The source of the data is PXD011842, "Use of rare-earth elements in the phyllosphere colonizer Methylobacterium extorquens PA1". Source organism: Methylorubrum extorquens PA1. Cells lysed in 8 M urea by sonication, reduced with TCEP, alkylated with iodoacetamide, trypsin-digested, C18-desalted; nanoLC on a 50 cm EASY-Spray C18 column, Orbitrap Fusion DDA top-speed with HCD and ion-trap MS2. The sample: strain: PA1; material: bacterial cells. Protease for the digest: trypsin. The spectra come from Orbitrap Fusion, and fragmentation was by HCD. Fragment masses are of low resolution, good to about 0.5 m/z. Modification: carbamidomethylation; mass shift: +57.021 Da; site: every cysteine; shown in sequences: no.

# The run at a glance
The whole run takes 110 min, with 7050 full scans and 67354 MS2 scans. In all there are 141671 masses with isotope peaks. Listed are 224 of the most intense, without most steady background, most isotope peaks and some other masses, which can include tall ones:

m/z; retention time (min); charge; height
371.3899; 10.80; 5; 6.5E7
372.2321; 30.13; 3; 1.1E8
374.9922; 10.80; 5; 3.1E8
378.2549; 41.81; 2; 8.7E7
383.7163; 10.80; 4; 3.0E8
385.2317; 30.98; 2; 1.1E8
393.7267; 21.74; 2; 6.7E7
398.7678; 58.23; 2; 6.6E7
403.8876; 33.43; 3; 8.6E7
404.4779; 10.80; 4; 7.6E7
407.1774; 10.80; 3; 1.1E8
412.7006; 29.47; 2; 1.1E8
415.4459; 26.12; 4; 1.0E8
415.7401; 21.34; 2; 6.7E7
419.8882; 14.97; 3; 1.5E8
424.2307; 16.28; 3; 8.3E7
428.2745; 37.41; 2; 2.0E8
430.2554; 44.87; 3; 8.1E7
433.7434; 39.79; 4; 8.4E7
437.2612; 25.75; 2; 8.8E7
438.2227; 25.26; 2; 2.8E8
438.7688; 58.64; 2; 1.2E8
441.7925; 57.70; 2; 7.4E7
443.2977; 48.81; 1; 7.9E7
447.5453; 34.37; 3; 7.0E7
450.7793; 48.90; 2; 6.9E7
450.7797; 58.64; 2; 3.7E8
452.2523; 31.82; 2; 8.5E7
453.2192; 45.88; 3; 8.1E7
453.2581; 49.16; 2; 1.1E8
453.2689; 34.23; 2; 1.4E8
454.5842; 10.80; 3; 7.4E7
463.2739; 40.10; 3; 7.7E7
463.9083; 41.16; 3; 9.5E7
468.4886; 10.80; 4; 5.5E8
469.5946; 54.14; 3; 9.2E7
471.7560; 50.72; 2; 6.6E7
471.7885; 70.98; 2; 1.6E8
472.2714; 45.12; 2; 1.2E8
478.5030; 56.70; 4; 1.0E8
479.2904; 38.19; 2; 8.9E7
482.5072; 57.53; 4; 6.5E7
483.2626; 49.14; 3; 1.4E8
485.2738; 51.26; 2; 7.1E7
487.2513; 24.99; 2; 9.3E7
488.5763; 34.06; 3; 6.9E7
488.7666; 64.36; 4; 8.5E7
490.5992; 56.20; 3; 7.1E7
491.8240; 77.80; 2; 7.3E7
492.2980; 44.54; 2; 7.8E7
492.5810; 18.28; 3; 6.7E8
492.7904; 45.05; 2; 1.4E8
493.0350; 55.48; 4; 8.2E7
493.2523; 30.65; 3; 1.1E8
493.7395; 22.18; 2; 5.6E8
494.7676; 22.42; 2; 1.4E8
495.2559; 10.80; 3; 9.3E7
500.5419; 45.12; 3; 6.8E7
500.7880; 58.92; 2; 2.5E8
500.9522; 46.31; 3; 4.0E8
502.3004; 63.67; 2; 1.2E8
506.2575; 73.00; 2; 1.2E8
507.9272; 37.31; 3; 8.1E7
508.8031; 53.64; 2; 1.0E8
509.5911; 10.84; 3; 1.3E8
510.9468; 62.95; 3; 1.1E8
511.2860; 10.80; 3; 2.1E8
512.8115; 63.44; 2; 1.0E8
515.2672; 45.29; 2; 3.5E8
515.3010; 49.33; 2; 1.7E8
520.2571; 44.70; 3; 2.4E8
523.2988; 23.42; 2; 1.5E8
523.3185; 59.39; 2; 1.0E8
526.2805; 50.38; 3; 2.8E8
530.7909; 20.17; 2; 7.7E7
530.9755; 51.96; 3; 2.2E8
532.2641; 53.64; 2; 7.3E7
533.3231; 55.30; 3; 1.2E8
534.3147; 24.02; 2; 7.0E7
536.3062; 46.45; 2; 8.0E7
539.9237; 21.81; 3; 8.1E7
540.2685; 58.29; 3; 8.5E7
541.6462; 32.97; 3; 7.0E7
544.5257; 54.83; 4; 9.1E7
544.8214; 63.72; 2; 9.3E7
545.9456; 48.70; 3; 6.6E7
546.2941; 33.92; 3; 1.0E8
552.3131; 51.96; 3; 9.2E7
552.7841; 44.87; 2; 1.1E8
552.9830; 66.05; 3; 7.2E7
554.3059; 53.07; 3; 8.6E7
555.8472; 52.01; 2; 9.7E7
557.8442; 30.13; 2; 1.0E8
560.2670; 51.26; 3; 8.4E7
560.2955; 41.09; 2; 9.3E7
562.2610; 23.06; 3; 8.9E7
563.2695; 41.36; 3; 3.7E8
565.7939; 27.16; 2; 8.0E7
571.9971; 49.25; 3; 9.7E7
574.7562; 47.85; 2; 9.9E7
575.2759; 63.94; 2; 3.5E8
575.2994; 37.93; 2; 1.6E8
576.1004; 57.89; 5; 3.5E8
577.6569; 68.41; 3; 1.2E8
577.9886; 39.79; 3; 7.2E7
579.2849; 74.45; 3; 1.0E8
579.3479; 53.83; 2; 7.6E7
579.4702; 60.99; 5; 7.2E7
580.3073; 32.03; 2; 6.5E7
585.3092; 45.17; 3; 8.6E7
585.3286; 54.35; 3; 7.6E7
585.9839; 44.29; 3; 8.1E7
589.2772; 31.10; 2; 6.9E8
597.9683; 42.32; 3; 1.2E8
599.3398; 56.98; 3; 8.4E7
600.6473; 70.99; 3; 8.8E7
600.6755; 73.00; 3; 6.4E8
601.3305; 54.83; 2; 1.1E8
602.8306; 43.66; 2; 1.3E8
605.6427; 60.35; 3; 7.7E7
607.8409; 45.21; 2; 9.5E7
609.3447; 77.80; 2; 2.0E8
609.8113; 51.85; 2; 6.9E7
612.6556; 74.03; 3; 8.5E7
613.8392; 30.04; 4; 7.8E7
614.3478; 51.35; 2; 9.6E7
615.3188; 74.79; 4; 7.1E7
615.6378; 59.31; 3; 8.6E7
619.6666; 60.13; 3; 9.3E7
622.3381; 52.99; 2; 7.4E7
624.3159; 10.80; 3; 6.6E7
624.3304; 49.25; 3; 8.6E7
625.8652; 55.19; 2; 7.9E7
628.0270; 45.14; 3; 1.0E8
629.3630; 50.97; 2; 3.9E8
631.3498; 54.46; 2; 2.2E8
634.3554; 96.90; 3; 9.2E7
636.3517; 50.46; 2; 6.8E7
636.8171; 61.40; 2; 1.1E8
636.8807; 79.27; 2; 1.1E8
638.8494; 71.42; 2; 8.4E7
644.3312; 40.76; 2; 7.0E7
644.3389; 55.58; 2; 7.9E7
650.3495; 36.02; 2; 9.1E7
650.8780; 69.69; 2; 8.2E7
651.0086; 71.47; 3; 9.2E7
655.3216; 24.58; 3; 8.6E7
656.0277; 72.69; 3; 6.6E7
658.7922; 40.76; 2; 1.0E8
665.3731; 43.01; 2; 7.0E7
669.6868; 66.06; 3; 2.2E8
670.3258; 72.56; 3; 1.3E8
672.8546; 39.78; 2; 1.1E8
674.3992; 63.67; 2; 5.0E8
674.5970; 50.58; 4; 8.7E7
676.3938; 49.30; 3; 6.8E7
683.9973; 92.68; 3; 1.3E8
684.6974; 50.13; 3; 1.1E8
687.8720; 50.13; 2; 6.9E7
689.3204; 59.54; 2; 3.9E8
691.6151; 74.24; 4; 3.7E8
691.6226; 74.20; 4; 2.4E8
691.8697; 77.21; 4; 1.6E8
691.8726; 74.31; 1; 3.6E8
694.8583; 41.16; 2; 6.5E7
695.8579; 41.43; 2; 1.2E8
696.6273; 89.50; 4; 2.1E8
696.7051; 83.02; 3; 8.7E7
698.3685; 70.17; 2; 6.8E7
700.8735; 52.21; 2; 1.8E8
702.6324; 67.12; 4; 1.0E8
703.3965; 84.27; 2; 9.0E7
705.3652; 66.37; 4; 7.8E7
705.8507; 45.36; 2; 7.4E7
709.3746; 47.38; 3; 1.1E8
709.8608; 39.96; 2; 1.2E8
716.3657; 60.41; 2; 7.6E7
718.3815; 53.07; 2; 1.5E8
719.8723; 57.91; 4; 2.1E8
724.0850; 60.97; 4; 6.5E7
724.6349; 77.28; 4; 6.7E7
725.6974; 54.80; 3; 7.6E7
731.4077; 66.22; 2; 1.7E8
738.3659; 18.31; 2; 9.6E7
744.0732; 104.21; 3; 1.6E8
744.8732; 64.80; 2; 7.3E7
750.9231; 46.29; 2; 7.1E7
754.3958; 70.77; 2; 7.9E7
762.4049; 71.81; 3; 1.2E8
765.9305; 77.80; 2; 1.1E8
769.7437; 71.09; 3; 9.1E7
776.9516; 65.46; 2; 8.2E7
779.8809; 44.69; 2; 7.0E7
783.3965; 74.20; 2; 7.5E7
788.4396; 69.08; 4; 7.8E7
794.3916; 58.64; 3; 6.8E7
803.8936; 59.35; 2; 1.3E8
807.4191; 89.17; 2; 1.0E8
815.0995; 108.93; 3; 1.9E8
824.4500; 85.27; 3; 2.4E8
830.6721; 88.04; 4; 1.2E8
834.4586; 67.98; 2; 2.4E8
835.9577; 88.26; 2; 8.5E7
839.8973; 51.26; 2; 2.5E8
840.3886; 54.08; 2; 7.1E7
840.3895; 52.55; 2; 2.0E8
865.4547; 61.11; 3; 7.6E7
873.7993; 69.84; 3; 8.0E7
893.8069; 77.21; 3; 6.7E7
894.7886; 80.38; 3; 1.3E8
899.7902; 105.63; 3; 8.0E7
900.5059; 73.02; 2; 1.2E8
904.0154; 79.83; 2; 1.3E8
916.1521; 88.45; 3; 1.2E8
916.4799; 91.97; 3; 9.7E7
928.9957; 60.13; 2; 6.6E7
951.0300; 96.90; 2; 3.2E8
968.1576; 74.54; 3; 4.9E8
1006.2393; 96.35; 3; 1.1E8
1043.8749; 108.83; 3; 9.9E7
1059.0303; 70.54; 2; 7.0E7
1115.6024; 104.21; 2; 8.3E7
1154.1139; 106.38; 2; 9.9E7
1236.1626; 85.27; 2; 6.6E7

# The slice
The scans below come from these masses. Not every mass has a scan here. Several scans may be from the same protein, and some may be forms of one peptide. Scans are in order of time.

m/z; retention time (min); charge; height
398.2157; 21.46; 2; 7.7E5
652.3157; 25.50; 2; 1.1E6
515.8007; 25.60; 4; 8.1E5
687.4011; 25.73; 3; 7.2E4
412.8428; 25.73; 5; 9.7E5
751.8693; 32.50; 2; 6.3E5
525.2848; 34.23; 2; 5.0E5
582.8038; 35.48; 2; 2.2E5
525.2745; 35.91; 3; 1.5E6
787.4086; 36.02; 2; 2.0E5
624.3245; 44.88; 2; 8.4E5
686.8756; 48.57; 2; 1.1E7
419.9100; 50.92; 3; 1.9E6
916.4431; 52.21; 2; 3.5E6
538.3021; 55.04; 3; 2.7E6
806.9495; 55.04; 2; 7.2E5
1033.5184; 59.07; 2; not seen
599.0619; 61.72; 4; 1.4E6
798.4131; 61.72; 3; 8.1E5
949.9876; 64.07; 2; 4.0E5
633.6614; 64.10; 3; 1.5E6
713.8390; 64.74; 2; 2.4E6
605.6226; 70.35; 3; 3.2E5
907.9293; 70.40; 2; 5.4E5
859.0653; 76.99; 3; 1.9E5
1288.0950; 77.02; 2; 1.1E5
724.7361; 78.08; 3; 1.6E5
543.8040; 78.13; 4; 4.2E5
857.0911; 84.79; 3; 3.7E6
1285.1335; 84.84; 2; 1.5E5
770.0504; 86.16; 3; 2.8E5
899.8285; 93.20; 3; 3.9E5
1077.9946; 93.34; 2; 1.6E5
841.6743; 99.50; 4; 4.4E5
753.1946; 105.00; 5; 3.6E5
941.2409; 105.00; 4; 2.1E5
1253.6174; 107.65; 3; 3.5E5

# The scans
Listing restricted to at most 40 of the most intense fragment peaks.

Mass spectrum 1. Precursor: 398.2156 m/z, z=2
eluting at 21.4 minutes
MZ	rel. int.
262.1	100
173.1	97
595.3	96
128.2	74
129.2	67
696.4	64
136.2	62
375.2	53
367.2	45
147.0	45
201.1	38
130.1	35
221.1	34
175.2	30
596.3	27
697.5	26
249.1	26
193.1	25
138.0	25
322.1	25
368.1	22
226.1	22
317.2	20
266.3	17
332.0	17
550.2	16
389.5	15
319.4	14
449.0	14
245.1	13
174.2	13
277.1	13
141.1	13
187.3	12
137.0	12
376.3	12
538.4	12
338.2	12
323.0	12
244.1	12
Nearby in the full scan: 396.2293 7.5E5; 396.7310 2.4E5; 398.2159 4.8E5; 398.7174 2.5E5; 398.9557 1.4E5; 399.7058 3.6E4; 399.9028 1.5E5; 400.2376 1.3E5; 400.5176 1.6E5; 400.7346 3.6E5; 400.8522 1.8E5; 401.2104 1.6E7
Best match: VTGYLDK
Reliability: very strong
Matched peaks: 147.0 y1, 262.1 y2, 375.2 y3, 538.4 y4, 595.3 y5, 696.4 y6, 201.1 b2, 244.1 y2-H2O, 245.1 y2-NH3, 173.1 a2, 389.5 p-H2O(2+), 136.2 immonium Y, 376.3 y3 iso1, 596.3 y5 iso1, 697.5 y6 iso1

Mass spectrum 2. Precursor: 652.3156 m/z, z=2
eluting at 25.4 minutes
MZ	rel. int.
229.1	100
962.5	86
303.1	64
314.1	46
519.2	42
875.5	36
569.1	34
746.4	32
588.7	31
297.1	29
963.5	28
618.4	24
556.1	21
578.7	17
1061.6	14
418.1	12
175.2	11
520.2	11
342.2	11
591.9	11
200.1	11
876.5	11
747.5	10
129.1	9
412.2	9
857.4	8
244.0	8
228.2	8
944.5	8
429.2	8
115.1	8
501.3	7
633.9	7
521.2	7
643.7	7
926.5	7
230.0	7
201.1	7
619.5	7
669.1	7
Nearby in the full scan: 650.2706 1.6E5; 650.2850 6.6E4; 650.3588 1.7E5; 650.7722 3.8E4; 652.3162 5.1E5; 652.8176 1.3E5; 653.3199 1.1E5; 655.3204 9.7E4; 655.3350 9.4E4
Best match: GGNISEQVTDQR
Reliability: very strong
Matched peaks: 175.2 y1, 303.1 y2, 418.1 y3, 519.2 y4, 618.4 y5, 746.4 y6, 875.5 y7, 962.5 y8, 115.1 b2, 229.1 b3, 342.2 b4, 429.2 b5, 501.3 y4-H2O, 857.4 y7-H2O, 944.5 y8-H2O, 412.2 b5-NH3, 669.1 b7-NH3, 314.1 a4, 520.2 y4 iso1, 619.5 y5 iso1, 747.5 y6 iso1, 876.5 y7 iso1, 963.5 y8 iso1

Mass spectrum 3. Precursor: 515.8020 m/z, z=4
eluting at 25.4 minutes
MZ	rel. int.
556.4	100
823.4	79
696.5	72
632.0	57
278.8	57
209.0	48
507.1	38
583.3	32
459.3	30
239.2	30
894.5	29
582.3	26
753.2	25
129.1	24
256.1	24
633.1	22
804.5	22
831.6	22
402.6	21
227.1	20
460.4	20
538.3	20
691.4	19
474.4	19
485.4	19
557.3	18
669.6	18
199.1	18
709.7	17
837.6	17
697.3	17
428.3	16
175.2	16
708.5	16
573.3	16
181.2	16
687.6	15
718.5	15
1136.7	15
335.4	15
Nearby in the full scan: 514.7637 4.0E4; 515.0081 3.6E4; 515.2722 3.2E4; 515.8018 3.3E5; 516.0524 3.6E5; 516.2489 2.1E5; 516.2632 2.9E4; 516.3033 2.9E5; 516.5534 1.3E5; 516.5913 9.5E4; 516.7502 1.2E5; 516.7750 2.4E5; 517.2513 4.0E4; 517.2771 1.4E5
Best match: VRPGAQVKPETVELPPSKK
Reliability: strong
Matched peaks: 459.3 y4, 556.4 y5, 278.8 y5(2+), 669.6 y6, 256.1 b2, 708.5 b7, 582.3 b11(2+), 632.0 b12(2+), 696.5 b13(2+), 753.2 b14(2+), 538.3 y5-H2O, 239.2 b2-NH3, 691.4 b7-NH3, 573.3 b11-H2O(2+), 687.6 b13-H2O(2+), 335.4 y6(2+) or b3-H2O, 557.3 y5 iso1

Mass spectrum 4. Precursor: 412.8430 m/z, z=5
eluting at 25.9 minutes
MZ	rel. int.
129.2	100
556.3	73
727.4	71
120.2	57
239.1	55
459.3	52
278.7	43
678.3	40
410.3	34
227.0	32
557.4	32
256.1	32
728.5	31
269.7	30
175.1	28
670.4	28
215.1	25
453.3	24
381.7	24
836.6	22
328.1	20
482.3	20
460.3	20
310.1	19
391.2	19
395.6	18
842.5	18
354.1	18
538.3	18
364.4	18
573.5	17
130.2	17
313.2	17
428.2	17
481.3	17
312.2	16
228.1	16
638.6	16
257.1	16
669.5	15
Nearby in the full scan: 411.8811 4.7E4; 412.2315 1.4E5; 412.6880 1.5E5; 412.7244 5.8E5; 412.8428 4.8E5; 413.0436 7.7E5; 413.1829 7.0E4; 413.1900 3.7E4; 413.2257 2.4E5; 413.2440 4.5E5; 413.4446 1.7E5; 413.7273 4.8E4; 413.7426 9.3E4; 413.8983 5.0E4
Same neutral mass as scan 3, at another charge and at about the same time. Shared peaks include scan 3's b2, y4, y5, y5(2+) and y6.
Best match: VRPGAQVKPETVELPPSKK
Reliability: very strong
Matched peaks: 459.3 y4, 556.3 y5, 278.7 y5(2+), 669.5 y6, 256.1 b2, 410.3 b4, 481.3 b5, 836.6 b8, 312.2 b9(3+), 538.3 y5-H2O, 239.1 b2-NH3, 573.5 b11-H2O(2+), 453.3 a5, 460.3 y4 iso1, 557.4 y5 iso1

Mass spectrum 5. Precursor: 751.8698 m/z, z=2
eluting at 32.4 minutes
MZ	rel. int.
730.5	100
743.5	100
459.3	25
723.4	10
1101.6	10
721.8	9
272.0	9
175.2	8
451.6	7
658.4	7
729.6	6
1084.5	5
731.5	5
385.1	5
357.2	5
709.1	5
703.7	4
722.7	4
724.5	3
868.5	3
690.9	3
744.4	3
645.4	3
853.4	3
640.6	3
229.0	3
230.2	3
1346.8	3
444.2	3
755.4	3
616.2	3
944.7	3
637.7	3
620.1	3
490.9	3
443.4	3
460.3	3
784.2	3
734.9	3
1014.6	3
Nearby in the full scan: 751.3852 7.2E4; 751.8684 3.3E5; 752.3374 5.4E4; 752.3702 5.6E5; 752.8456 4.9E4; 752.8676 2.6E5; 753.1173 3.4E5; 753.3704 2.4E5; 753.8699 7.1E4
Best match: (+43.01)-GGNISEQVTDQRR
Reliability: moderate
Matched peaks: 175.2 y1, 459.3 y3, 272.0 b3, 385.1 b4, 658.4 y5-NH3, 1014.6 y8-NH3, 1101.6 y9-NH3, 357.2 a4, 444.2 a5, 460.3 y3 iso1

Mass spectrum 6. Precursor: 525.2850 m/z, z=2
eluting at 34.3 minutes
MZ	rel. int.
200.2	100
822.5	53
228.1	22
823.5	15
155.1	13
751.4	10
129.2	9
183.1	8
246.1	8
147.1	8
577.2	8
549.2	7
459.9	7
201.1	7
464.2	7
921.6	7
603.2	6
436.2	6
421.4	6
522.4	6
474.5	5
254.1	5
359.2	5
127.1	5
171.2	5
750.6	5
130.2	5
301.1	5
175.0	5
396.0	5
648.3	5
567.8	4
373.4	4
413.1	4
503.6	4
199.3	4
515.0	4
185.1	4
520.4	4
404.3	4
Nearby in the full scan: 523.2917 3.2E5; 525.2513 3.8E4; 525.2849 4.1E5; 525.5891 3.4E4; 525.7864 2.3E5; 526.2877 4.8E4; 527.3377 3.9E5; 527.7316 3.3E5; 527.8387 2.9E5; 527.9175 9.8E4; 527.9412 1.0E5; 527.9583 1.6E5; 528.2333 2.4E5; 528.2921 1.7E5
Best match: QVAEVSFAAK
Reliability: moderate
Matched peaks: 147.1 y1, 436.2 y4, 751.4 y7, 822.5 y8, 921.6 y9, 228.1 b2, 129.2 y1-H2O, 200.2 a2, 823.5 y8 iso1

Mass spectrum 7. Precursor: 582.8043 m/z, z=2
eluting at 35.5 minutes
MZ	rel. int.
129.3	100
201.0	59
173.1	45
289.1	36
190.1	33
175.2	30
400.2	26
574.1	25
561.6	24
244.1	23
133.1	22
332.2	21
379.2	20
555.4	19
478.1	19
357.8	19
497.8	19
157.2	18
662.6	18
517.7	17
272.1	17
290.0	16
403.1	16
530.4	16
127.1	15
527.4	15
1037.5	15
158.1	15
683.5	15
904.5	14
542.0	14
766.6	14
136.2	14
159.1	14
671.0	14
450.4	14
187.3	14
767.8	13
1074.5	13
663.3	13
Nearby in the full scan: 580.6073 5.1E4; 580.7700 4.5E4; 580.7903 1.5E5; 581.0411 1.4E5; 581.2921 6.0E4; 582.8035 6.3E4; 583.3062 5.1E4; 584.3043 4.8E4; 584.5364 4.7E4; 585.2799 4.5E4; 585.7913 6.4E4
Best match: KGTLDFVDNR
Reliability: strong
Matched peaks: 175.2 y1, 289.1 y2, 400.2 b4, 662.6 b6, 157.2 y1-H2O, 272.1 y2-NH3, 574.1 p-H2O(2+)

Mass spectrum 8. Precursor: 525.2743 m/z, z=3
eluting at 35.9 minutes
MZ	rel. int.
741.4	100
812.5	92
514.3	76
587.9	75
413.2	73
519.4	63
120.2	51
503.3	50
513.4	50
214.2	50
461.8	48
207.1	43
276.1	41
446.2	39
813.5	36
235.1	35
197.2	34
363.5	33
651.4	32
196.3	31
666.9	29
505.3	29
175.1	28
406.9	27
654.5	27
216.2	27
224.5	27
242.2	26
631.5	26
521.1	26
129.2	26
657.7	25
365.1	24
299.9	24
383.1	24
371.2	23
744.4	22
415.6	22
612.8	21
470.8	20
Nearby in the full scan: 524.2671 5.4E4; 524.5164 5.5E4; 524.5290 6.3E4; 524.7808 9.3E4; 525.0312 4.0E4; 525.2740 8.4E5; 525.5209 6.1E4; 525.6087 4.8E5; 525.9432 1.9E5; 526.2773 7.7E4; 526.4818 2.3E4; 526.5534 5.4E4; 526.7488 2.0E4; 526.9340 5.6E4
Best match: QLASFSQASQIHTR
Reliability: very strong
Matched peaks: 175.1 y1, 276.1 y2, 413.2 y3, 207.1 y3(2+), 654.5 y5, 741.4 y6, 371.2 y6(2+), 812.5 y7, 406.9 y7(2+), 470.8 y8(2+), 514.3 y9(2+), 587.9 y10(2+), 631.5 y11(2+), 666.9 y12(2+), 242.2 b2, 505.3 y9-H2O(2+), 383.1 b4-NH3, 744.4 b7-H2O, 214.2 a2, 519.4 p-H2O(3+), 120.2 immonium F, 813.5 y7 iso1

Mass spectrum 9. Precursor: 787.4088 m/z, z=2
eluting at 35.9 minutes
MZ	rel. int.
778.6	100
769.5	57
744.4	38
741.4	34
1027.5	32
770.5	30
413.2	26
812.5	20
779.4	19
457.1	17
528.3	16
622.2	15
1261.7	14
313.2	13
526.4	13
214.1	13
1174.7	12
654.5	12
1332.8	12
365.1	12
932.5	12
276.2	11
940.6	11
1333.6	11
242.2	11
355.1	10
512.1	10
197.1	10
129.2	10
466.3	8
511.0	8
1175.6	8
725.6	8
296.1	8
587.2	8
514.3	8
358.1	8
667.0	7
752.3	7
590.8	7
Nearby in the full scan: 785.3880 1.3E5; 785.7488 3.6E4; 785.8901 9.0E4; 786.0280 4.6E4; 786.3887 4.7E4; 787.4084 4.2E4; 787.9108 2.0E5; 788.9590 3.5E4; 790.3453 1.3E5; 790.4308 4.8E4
The same neutral mass as scan 8, in a different charge state and at about the same time. The peaks in common include scan 8's b2, y2, y3, y5, y6, y7, y9(2+) and y12(2+).
Best match: QLASFSQASQIHTR
Reliability: very strong
Matched peaks: 276.2 y2, 413.2 y3, 526.4 y4, 654.5 y5, 741.4 y6, 812.5 y7, 940.6 y8, 1027.5 y9, 514.3 y9(2+), 1174.7 y10, 1261.7 y11, 1332.8 y12, 667.0 y12(2+), 242.2 b2, 313.2 b3, 296.1 b3-NH3, 744.4 b7-H2O, 214.1 a2, 778.6 p-H2O(2+), 1175.6 y10 iso1, 1333.6 y12 iso1

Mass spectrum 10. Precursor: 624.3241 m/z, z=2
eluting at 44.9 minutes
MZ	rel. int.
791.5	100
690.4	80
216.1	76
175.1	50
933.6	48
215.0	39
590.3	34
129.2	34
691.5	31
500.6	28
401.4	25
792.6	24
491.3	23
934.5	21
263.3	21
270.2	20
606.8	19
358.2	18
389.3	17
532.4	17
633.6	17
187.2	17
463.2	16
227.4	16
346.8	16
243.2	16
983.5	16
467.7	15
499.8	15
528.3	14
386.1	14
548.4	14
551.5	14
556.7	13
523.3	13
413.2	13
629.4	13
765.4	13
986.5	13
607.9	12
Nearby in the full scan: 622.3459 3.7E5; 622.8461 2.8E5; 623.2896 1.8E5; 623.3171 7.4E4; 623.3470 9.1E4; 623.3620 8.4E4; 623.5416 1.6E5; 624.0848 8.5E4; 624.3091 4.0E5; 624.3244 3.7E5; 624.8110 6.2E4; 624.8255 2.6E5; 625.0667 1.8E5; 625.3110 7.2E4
Best match: VDNQTGTMLLR
Reliability: very strong
Matched peaks: 175.1 y1, 401.4 y3, 532.4 y4, 633.6 y5, 690.4 y6, 791.5 y7, 215.0 b2, 270.2 y2-H2O, 187.2 a2, 691.5 y6 iso1, 792.6 y7 iso1

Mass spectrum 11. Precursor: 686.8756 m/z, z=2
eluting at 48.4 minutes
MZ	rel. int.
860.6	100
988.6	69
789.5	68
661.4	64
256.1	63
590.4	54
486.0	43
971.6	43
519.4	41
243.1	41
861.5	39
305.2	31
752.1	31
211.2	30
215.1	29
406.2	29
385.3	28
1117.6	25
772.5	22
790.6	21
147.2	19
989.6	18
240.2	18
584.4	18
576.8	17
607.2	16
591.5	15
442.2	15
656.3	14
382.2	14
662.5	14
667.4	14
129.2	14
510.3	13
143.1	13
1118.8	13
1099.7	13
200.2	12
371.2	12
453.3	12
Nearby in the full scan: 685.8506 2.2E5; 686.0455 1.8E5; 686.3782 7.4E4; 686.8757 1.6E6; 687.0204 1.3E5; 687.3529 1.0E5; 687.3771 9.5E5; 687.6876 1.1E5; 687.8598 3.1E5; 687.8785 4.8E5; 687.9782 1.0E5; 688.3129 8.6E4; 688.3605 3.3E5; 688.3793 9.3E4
Best match: AALEQAQAALTSAK
Reliability: very strong
Matched peaks: 147.2 y1, 305.2 y3, 406.2 y4, 519.4 y5, 590.4 y6, 661.4 y7, 789.5 y8, 860.6 y9, 988.6 y10, 1117.6 y11, 143.1 b2, 256.1 b3, 385.3 b4, 584.4 b6, 129.2 y1-H2O, 200.2 y2-H2O, 772.5 y8-NH3, 486.0 y10-H2O(2+), 1099.7 y11-H2O, 591.5 y6 iso1, 662.5 y7 iso1, 790.6 y8 iso1, 861.5 y9 iso1, 989.6 y10 iso1, 1118.8 y11 iso1

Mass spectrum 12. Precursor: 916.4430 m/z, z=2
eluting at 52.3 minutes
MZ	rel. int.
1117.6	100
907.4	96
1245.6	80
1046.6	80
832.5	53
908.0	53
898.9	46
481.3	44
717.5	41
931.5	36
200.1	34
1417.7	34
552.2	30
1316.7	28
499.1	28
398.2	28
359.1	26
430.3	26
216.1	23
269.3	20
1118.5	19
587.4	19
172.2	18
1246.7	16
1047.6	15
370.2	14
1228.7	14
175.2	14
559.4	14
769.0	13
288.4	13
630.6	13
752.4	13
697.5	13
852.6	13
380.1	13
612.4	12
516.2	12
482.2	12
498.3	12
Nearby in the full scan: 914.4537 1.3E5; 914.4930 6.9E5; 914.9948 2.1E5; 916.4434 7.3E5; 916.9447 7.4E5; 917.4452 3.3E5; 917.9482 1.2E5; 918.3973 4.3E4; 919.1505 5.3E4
Best match: QASQTAQADVDSAEAALR
Reliability: very strong
Matched peaks: 175.2 y1, 288.4 y2, 359.1 y3, 430.3 y4, 717.5 y7, 832.5 y8, 931.5 y9, 1046.6 y10, 1117.6 y11, 1245.6 y12, 1316.7 y13, 1417.7 y14, 852.6 y17(2+), 200.1 b2, 516.2 b5, 587.4 b6, 612.4 y6-H2O, 1228.7 y12-NH3, 269.3 b3-H2O, 398.2 b4-NH3, 498.3 b5-H2O, 499.1 b5-NH3, 697.5 b7-H2O, 172.2 a2, 559.4 y5 or y11(2+), 907.4 p-H2O(2+), 1047.6 y10 iso1, 1118.5 y11 iso1, 1246.7 y12 iso1

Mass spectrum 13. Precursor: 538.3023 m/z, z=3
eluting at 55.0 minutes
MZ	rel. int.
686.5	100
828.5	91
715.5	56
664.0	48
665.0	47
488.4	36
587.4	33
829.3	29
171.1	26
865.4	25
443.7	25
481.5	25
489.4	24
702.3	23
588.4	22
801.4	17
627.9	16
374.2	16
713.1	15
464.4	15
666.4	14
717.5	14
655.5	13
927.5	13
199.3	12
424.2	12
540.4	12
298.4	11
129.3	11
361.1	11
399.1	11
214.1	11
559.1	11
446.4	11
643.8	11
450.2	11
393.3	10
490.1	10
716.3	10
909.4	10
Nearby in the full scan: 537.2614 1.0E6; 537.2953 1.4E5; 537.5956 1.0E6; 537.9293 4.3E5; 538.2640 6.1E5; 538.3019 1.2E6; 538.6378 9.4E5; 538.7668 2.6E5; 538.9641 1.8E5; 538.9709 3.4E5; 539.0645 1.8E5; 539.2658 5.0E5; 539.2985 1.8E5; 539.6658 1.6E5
Best match: DGLKGDELVVVNGVAK
Reliability: strong
Matched peaks: 374.2 y4, 488.4 y5, 587.4 y6, 686.5 y7, 393.3 y8(2+), 450.2 y9(2+), 715.5 b7, 828.5 b8, 927.5 b9, 464.4 b9(2+), 655.5 y13-H2O(2+), 716.3 b7 iso1, 829.3 b8 iso1

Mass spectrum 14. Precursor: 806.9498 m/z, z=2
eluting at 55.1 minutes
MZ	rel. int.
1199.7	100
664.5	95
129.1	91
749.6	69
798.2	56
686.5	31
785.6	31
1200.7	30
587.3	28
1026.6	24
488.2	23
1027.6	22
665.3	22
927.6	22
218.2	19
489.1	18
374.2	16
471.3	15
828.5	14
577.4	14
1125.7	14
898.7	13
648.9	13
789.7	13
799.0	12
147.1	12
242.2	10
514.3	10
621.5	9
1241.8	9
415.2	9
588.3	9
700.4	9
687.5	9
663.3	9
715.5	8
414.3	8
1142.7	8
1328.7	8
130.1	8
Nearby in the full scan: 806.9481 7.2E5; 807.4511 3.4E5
Same neutral mass as scan 13, in a different charge state and at about the same time. The peaks in common include that scan's b7, b8, b9, y4, y5, y6 and y7.
Best match: DGLKGDELVVVNGVAK
Reliability: very strong
Matched peaks: 147.1 y1, 218.2 y2, 374.2 y4, 488.2 y5, 587.3 y6, 686.5 y7, 785.6 y8, 898.7 y9, 1142.7 y11, 1199.7 y12, 664.5 y13(2+), 749.6 y15(2+), 414.3 b4, 471.3 b5, 715.5 b7, 828.5 b8, 927.6 b9, 1026.6 b10, 1125.7 b11, 648.9 b13(2+), 129.1 y1-H2O, 798.2 p-H2O(2+), 588.3 y6 iso1, 687.5 y7 iso1, 1200.7 y12 iso1

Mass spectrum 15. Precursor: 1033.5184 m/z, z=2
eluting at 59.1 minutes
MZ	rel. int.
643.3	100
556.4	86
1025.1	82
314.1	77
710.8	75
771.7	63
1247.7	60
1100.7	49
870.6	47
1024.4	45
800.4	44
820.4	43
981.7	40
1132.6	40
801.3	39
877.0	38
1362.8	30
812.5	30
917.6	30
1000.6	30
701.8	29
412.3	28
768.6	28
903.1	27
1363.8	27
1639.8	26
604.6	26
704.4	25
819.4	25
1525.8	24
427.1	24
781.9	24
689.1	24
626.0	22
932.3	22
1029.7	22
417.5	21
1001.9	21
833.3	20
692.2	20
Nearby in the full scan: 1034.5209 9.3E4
Best match: NAQLNYDFTEVKSPINGR
Reliability: very strong
Matched peaks: 556.4 y5, 643.3 y6, 771.7 y7, 870.6 y8, 1100.7 y10, 1247.7 y11, 1362.8 y12, 1525.8 y13, 1639.8 y14, 820.4 y14(2+), 877.0 y15(2+), 314.1 b3, 427.1 b4, 704.4 b6, 819.4 b7, 932.3 y16-H2O(2+), 1024.4 p-H2O(2+), 1363.8 y12 iso1

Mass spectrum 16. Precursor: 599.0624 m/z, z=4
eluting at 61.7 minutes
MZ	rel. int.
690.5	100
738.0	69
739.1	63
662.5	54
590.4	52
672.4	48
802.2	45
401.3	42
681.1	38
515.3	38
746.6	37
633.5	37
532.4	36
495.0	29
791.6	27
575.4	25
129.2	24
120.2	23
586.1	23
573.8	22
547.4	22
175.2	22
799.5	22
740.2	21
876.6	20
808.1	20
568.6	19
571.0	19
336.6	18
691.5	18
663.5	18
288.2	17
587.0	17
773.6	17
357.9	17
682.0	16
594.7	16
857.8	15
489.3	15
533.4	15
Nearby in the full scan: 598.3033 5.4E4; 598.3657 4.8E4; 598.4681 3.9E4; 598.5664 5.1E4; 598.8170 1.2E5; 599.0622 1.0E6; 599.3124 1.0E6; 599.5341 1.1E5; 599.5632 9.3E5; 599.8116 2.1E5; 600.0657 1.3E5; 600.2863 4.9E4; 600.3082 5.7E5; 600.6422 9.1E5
Compared with scan 10, the neutral mass is about 1145.59 Da heavier. The peaks in common include that scan's y1, y3, y4, y5, y6 and y7.
Best match: KGTLDFVDNRVDNQTGTMLLR
Reliability: very strong
Matched peaks: 175.2 y1, 288.2 y2, 401.3 y3, 532.4 y4, 633.5 y5, 690.5 y6, 791.6 y7, 515.3 b5, 662.5 b6, 876.6 b8, 573.8 b10(2+), 681.1 b12(2+), 738.0 b13(2+), 802.2 b14(2+), 773.6 y7-H2O, 808.1 y14-H2O(2+), 857.8 y15-H2O(2+), 594.7 p-H2O(4+), 120.2 immonium F, 533.4 y4 iso1, 663.5 b6 iso1, 691.5 y6 iso1

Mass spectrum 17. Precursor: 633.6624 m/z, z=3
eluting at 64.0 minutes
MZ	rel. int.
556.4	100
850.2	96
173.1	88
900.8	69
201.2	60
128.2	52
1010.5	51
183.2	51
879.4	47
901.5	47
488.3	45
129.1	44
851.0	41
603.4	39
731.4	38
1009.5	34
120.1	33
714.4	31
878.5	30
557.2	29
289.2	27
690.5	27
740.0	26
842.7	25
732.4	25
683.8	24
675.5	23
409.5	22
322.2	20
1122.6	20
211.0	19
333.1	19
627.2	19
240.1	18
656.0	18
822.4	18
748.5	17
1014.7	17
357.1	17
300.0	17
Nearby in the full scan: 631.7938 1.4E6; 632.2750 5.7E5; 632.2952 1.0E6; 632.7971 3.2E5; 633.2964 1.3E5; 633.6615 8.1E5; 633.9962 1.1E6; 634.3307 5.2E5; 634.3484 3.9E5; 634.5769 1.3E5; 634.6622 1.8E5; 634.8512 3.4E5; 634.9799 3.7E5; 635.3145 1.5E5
Best match: VTGYLDKIMFQDGANVK
Reliability: very strong
Matched peaks: 488.3 y5, 603.4 y6, 731.4 y7, 878.5 y8, 1009.5 y9, 1122.6 y10, 740.0 y13(2+), 850.2 y15(2+), 900.8 y16(2+), 201.2 b2, 183.2 b2-H2O, 240.1 b3-H2O, 173.1 a2, 120.1 immonium F

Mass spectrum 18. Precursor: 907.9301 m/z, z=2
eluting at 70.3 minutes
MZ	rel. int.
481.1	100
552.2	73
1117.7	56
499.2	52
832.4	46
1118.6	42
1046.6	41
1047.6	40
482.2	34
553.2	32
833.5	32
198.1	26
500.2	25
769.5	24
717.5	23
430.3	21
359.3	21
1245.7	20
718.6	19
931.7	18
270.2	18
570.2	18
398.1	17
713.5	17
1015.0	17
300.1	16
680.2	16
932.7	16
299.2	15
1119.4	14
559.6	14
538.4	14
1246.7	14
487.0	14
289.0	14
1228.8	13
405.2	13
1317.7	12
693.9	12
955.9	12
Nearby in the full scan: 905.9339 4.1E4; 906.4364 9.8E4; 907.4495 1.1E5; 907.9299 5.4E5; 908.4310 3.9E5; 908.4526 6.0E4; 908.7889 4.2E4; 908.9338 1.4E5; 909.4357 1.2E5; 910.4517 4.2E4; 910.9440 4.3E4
Compared with scan 12, the neutral mass is about 17.03 Da lighter. The peaks in common include scan 12's y3, y4, y7, y8, y9, y10, y11 and y12. Shifted by that mass: scan 12's b5 to 499.2, b6 to 570.2.
Best match: (-17.03)-QASQTAQADVDSAEAALR
Reliability: very strong
Matched peaks: 359.3 y3, 430.3 y4, 717.5 y7, 832.4 y8, 931.7 y9, 1046.6 y10, 1117.7 y11, 1245.7 y12, 270.2 b3, 398.1 b4, 499.2 b5, 570.2 b6, 769.5 b8, 481.1 b5-H2O, 552.2 b6-H2O, 680.2 b7-H2O, 559.6 y5 or y11(2+), 1228.8 y12-NH3 or a13, 482.2 b5-H2O iso1, 553.2 b6-H2O iso1, 833.5 y8 iso1, 1118.6 y11 iso1, 1246.7 y12 iso1

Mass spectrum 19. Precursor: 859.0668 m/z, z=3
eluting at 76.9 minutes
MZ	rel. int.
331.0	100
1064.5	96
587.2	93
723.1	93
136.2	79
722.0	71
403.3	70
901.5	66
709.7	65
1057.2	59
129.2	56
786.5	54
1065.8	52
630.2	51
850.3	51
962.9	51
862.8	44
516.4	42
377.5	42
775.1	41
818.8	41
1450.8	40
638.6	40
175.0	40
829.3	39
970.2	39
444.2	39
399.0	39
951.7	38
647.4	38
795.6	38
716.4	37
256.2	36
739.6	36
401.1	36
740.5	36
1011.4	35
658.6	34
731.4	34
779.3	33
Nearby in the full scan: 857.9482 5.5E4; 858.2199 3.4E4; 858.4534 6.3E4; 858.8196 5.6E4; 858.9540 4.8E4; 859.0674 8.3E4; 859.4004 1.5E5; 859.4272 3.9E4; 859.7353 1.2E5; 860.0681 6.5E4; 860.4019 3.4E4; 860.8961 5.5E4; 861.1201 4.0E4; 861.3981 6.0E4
Best match: CAVIEQCTYDGTIYDAQAIVER
Reliability: very strong
Matched peaks: 175.0 y1, 403.3 y3, 516.4 y4, 587.2 y5, 786.5 y7, 901.5 y8, 1064.5 y9, 1450.8 y13, 331.0 b3, 444.2 b4, 136.2 immonium Y

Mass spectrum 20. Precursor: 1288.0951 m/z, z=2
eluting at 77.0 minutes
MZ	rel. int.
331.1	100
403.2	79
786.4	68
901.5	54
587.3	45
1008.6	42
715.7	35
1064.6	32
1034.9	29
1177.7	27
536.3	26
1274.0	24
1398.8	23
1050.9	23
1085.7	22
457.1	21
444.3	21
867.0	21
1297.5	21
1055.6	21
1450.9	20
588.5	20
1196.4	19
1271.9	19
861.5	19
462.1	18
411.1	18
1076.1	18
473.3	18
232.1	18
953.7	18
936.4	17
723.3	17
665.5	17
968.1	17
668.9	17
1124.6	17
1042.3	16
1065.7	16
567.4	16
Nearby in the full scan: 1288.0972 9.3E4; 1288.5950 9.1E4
The same neutral mass as scan 19, at another charge and at about the same time. Recurring here: scan 19's b3, b4, y3, y5, y7, y8, y9 and y13.
Best match: CAVIEQCTYDGTIYDAQAIVER
Reliability: very strong
Matched peaks: 403.2 y3, 587.3 y5, 715.7 y6, 786.4 y7, 901.5 y8, 1064.6 y9, 1177.7 y10, 1450.9 y13, 232.1 b2, 331.1 b3, 444.3 b4, 861.5 b7, 1297.5 b11, 1398.8 b12, 1065.7 y9 iso1

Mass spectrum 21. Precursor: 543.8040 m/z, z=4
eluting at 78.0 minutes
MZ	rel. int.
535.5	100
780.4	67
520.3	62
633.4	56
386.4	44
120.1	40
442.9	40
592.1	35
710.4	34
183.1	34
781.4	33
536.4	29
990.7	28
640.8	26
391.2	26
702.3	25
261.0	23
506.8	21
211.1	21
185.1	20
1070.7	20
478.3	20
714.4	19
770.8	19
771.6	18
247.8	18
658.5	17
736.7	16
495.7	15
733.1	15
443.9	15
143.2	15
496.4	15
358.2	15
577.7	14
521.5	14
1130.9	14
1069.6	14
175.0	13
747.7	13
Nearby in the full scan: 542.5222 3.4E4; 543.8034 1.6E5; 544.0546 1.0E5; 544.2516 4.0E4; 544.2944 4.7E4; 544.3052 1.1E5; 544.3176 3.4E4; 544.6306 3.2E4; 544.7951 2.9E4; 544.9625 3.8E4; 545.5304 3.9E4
Best match: AAHHGALLLAGGIPIFLETDR
Reliability: very strong
Matched peaks: 175.0 y1, 391.2 y3, 520.3 y4, 261.0 y4(2+), 633.4 y5, 780.4 y6, 990.7 y8, 143.2 b2, 658.5 b7, 386.4 b8(2+), 442.9 b9(2+), 478.3 b10(2+), 506.8 b11(2+), 1069.6 b12, 535.5 b12(2+), 592.1 b13(2+), 640.8 b14(2+), 770.8 b16(2+), 120.1 immonium F, 521.5 y4 iso1, 781.4 y6 iso1

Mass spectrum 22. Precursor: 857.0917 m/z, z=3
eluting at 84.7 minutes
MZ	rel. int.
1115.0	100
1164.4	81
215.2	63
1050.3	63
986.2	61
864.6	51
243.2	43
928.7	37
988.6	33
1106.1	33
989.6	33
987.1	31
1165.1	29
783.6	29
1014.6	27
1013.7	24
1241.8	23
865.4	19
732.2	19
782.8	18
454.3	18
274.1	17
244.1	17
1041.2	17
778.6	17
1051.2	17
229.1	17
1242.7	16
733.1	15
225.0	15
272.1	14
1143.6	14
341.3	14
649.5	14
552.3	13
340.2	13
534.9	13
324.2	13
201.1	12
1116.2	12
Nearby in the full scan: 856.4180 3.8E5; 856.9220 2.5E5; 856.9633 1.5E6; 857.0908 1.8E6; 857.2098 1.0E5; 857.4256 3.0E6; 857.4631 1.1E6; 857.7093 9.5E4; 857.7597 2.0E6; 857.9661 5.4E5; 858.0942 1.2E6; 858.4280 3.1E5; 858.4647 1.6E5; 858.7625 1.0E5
Best match: EIVEQDQYTGRFDPIEFVEVR
Reliability: very strong
Matched peaks: 274.1 y2, 649.5 y5, 778.6 y6, 988.6 y8, 552.3 y9(2+), 864.6 y14(2+), 928.7 y15(2+), 986.2 y16(2+), 1050.3 y17(2+), 1164.4 y19(2+), 243.2 b2, 1041.2 y17-H2O(2+), 225.0 b2-H2O, 324.2 b3-H2O, 215.2 a2

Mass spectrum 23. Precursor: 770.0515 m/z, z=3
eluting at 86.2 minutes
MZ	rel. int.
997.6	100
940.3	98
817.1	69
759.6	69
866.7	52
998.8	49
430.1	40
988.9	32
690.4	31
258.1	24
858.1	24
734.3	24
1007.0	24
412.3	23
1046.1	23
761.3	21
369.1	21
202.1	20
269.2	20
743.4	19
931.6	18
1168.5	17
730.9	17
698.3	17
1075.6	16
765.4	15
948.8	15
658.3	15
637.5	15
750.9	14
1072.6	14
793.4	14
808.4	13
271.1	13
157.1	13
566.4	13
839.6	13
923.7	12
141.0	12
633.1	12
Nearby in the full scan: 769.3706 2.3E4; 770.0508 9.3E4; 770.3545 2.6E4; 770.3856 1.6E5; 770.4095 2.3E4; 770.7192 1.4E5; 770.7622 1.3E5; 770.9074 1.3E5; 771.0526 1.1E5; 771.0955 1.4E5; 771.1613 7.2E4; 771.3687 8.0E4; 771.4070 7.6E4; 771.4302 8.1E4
Best match: (+43.01)-GTLDFVDNRVDNQTGTMLLR
Reliability: very weak
Matched peaks: 690.4 y6, 817.1 y14(2+), 866.7 y15(2+), 940.3 y16(2+), 997.6 y17(2+), 202.1 b2, 430.1 b4, 157.1 y1-H2O, 271.1 y2-NH3, 412.3 b4-H2O, 658.3 b6-H2O, 759.6 y13(2+) or b13(2+)

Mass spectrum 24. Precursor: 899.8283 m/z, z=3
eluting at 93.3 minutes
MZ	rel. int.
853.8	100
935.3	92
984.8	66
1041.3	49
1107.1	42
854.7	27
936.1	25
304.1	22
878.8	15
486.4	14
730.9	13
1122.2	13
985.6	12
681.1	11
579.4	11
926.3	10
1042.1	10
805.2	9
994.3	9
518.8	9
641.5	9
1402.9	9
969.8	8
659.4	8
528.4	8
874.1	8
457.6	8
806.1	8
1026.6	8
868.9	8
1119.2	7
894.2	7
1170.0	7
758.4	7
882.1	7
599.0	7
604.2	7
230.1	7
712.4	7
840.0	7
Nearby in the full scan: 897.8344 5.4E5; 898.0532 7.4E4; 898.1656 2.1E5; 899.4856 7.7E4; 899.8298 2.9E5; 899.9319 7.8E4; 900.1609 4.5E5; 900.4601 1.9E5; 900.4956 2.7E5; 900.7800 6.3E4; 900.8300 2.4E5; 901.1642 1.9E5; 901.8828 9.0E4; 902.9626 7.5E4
Best match: VATTLMLVYPPGIGTVLPGERLDER
Reliability: strong
Matched peaks: 304.1 y2, 805.2 y15(2+), 853.8 y16(2+), 935.3 y17(2+), 984.8 y18(2+), 1041.3 y19(2+), 486.4 b5, 926.3 y17-H2O(2+), 712.4 b7-H2O, 894.2 p-H2O(3+)

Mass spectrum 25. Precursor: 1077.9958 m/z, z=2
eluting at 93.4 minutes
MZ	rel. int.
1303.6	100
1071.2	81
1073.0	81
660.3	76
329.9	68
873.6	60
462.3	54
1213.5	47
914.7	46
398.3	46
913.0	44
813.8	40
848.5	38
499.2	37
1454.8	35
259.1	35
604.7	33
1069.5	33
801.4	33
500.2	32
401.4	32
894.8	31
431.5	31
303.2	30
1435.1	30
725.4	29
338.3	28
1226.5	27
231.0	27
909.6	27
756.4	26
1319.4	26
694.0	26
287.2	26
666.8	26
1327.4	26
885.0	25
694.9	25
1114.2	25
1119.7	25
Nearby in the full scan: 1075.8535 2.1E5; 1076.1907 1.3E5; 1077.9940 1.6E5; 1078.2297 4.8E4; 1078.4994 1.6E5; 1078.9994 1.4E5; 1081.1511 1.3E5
Best match: FTVLMCTPAFDPDDLEGAR
Reliability: weak
Matched peaks: 303.2 y3, 660.3 y6, 231.0 b2-H2O

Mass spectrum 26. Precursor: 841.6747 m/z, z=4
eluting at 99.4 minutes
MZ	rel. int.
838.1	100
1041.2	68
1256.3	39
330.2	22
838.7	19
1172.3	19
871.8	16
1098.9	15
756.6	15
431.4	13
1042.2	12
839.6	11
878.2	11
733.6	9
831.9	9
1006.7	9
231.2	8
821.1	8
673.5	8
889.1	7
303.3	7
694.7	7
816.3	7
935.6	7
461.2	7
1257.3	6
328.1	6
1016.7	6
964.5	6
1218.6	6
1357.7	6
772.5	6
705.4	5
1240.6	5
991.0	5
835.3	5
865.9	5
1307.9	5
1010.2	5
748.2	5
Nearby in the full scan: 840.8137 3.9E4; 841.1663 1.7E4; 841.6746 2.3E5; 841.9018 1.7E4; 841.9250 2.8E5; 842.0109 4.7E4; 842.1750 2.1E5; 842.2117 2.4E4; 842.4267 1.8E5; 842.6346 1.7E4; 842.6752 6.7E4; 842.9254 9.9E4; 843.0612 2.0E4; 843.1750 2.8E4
Best match: FTVLMCTPAFDPDDLEGARVDQIVAAVEKR
Reliability: strong
Matched peaks: 303.3 y2, 673.5 y6, 772.5 y7, 756.6 y14(2+), 821.1 y15(2+), 1041.2 y19(2+), 694.7 y19(3+), 1098.9 y20(2+), 1172.3 y21(2+), 1256.3 y23(2+), 838.1 y23(3+), 871.8 y24(3+), 1006.7 y27(3+), 461.2 b4, 991.0 b18(2+), 831.9 y23-H2O(3+), 330.2 b3-H2O

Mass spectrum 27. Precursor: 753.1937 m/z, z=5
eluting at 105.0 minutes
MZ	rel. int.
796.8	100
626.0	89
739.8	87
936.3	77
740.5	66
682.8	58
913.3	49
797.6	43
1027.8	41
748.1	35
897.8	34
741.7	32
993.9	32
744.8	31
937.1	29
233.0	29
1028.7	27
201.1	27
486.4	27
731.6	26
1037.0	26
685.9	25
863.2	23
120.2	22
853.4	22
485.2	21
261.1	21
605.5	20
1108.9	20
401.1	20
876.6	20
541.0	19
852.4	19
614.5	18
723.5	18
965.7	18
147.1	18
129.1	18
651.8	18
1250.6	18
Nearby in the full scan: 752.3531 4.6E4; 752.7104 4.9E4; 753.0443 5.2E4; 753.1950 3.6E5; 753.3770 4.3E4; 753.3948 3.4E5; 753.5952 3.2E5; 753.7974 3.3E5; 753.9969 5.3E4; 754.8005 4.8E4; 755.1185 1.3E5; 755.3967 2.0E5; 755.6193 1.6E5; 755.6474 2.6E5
Best match: IFVEHLGEAIFRDDLDNSVLDLGDLLTHEGPALK
Reliability: strong
Matched peaks: 614.5 y6, 965.7 y9, 682.8 y13(2+), 739.8 b6, 796.8 b7, 936.3 b16(2+), 1037.0 b18(2+), 1027.8 b18-H2O(2+), 120.2 immonium F, 797.6 b7 iso1

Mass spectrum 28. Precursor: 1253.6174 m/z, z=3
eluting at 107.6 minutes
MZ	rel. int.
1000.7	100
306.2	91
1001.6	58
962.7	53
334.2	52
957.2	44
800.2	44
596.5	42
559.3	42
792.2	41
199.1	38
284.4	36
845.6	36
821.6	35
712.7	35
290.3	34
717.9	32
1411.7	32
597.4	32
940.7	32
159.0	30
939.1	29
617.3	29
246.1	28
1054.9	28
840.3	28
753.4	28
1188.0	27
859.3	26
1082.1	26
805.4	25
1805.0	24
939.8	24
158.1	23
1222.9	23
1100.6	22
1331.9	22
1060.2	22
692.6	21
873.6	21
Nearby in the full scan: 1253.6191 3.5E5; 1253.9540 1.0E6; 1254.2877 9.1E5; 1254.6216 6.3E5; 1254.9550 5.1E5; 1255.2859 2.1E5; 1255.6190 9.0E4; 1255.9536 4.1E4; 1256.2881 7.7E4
Best match: WFFDPFVPDVVKGPEGTEIPWESVPTDALAADAR
Reliability: weak
Matched peaks: 246.1 y2, 800.2 y15(2+), 334.2 b2, 840.3 b6, 1222.9 b21(2+), 158.1 y1-NH3, 306.2 a2, 159.0 immonium W

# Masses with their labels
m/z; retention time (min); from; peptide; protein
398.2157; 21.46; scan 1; VTGYLDK; RND efflux transporter, MFP subunit (A0A1P8QN76)
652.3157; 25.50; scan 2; GGNISEQVTDQR; RND efflux transporter, MFP subunit (A0A1P8QN76)
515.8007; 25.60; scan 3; VRPGAQVKPETVELPPSKK; RND efflux transporter, MFP subunit (A0A1P8QN76)
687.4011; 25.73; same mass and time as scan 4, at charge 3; VRPGAQVKPETVELPPSKK; RND efflux transporter, MFP subunit (A0A1P8QN76)
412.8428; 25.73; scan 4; VRPGAQVKPETVELPPSKK; RND efflux transporter, MFP subunit (A0A1P8QN76)
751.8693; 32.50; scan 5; (+43.01)-GGNISEQVTDQRR (uncertain); RND efflux transporter, MFP subunit (A0A1P8QN76), if the peptide is right
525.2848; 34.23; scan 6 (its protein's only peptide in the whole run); QVAEVSFAAK (uncertain); Multidrug transporter AcrB (A0A1S1P9W8), if the peptide is right (rests on one peptide)
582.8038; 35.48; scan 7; KGTLDFVDNR; RND efflux transporter, MFP subunit (A0A1P8QN76)
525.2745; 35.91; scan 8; QLASFSQASQIHTR; Amino acid decarboxylase (A0A1S1P1F1)
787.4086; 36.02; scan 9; QLASFSQASQIHTR; Amino acid decarboxylase (A0A1S1P1F1)
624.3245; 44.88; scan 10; VDNQTGTMLLR; RND efflux transporter, MFP subunit (A0A1P8QN76)
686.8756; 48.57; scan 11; AALEQAQAALTSAK; RND efflux transporter, MFP subunit (A0A1P8QN76)
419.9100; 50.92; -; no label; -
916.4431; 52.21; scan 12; QASQTAQADVDSAEAALR; RND efflux transporter, MFP subunit (A0A1P8QN76)
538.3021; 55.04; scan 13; DGLKGDELVVVNGVAK; RND efflux transporter, MFP subunit (A0A1P8QN76)
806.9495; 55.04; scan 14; DGLKGDELVVVNGVAK; RND efflux transporter, MFP subunit (A0A1P8QN76)
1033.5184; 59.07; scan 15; NAQLNYDFTEVKSPINGR; RND efflux transporter, MFP subunit (A0A1P8QN76)
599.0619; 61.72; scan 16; KGTLDFVDNRVDNQTGTMLLR; RND efflux transporter, MFP subunit (A0A1P8QN76)
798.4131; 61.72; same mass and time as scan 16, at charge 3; KGTLDFVDNRVDNQTGTMLLR; RND efflux transporter, MFP subunit (A0A1P8QN76)
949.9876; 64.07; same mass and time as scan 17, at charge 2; VTGYLDKIMFQDGANVK; RND efflux transporter, MFP subunit (A0A1P8QN76)
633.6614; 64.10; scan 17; VTGYLDKIMFQDGANVK; RND efflux transporter, MFP subunit (A0A1P8QN76)
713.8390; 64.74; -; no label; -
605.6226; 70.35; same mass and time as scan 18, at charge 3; (-17.03)-QASQTAQADVDSAEAALR; RND efflux transporter, MFP subunit (A0A1P8QN76)
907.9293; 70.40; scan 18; (-17.03)-QASQTAQADVDSAEAALR; RND efflux transporter, MFP subunit (A0A1P8QN76)
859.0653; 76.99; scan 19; CAVIEQCTYDGTIYDAQAIVER; Amino acid decarboxylase (A0A1S1P1F1)
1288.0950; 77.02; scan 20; CAVIEQCTYDGTIYDAQAIVER; Amino acid decarboxylase (A0A1S1P1F1)
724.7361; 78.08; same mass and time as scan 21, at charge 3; AAHHGALLLAGGIPIFLETDR; Amino acid decarboxylase (A0A1S1P1F1)
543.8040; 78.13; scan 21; AAHHGALLLAGGIPIFLETDR; Amino acid decarboxylase (A0A1S1P1F1)
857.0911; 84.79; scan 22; EIVEQDQYTGRFDPIEFVEVR; RND efflux transporter, MFP subunit (A0A1P8QN76)
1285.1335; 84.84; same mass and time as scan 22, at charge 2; EIVEQDQYTGRFDPIEFVEVR; RND efflux transporter, MFP subunit (A0A1P8QN76)
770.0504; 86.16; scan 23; (+43.01)-GTLDFVDNRVDNQTGTMLLR (only a guess); RND efflux transporter, MFP subunit (A0A1P8QN76), if the peptide is right
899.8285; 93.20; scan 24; VATTLMLVYPPGIGTVLPGERLDER; Amino acid decarboxylase (A0A1S1P1F1)
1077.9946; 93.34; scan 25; FTVLMCTPAFDPDDLEGAR (uncertain); Amino acid decarboxylase (A0A1S1P1F1), if the peptide is right
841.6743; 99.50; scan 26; FTVLMCTPAFDPDDLEGARVDQIVAAVEKR; Amino acid decarboxylase (A0A1S1P1F1)
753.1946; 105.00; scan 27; IFVEHLGEAIFRDDLDNSVLDLGDLLTHEGPALK; Amino acid decarboxylase (A0A1S1P1F1)
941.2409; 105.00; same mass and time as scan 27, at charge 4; IFVEHLGEAIFRDDLDNSVLDLGDLLTHEGPALK; Amino acid decarboxylase (A0A1S1P1F1)
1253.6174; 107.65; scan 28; WFFDPFVPDVVKGPEGTEIPWESVPTDALAADAR (uncertain); Amino acid decarboxylase (A0A1S1P1F1), if the peptide is right

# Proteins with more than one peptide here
- Scans 1, 2, 3, 4, 7, 10, 11, 12, 13, 14, 15, 16, 17, 18 and 22: 12 peptides of RND efflux transporter, MFP subunit (TK0001_0802, A0A1P8QN76, Methylorubrum extorquens). These scans cover residues 46-66, 69-85, 100-113, 132-143, 145-180, 254-274 and 347-381 of its 381 residues. Scans 5 and 23 may belong here too.
- Scans 8, 9, 19, 20, 21, 24, 26 and 27: 6 peptides of Amino acid decarboxylase (BK022_18620, A0A1S1P1F1, Methylorubrum extorquens). These scans cover residues 7-36, 178-211, 259-279, 322-343, 394-407 and 708-732 of its 781 residues. Scans 25 and 28 may belong here too.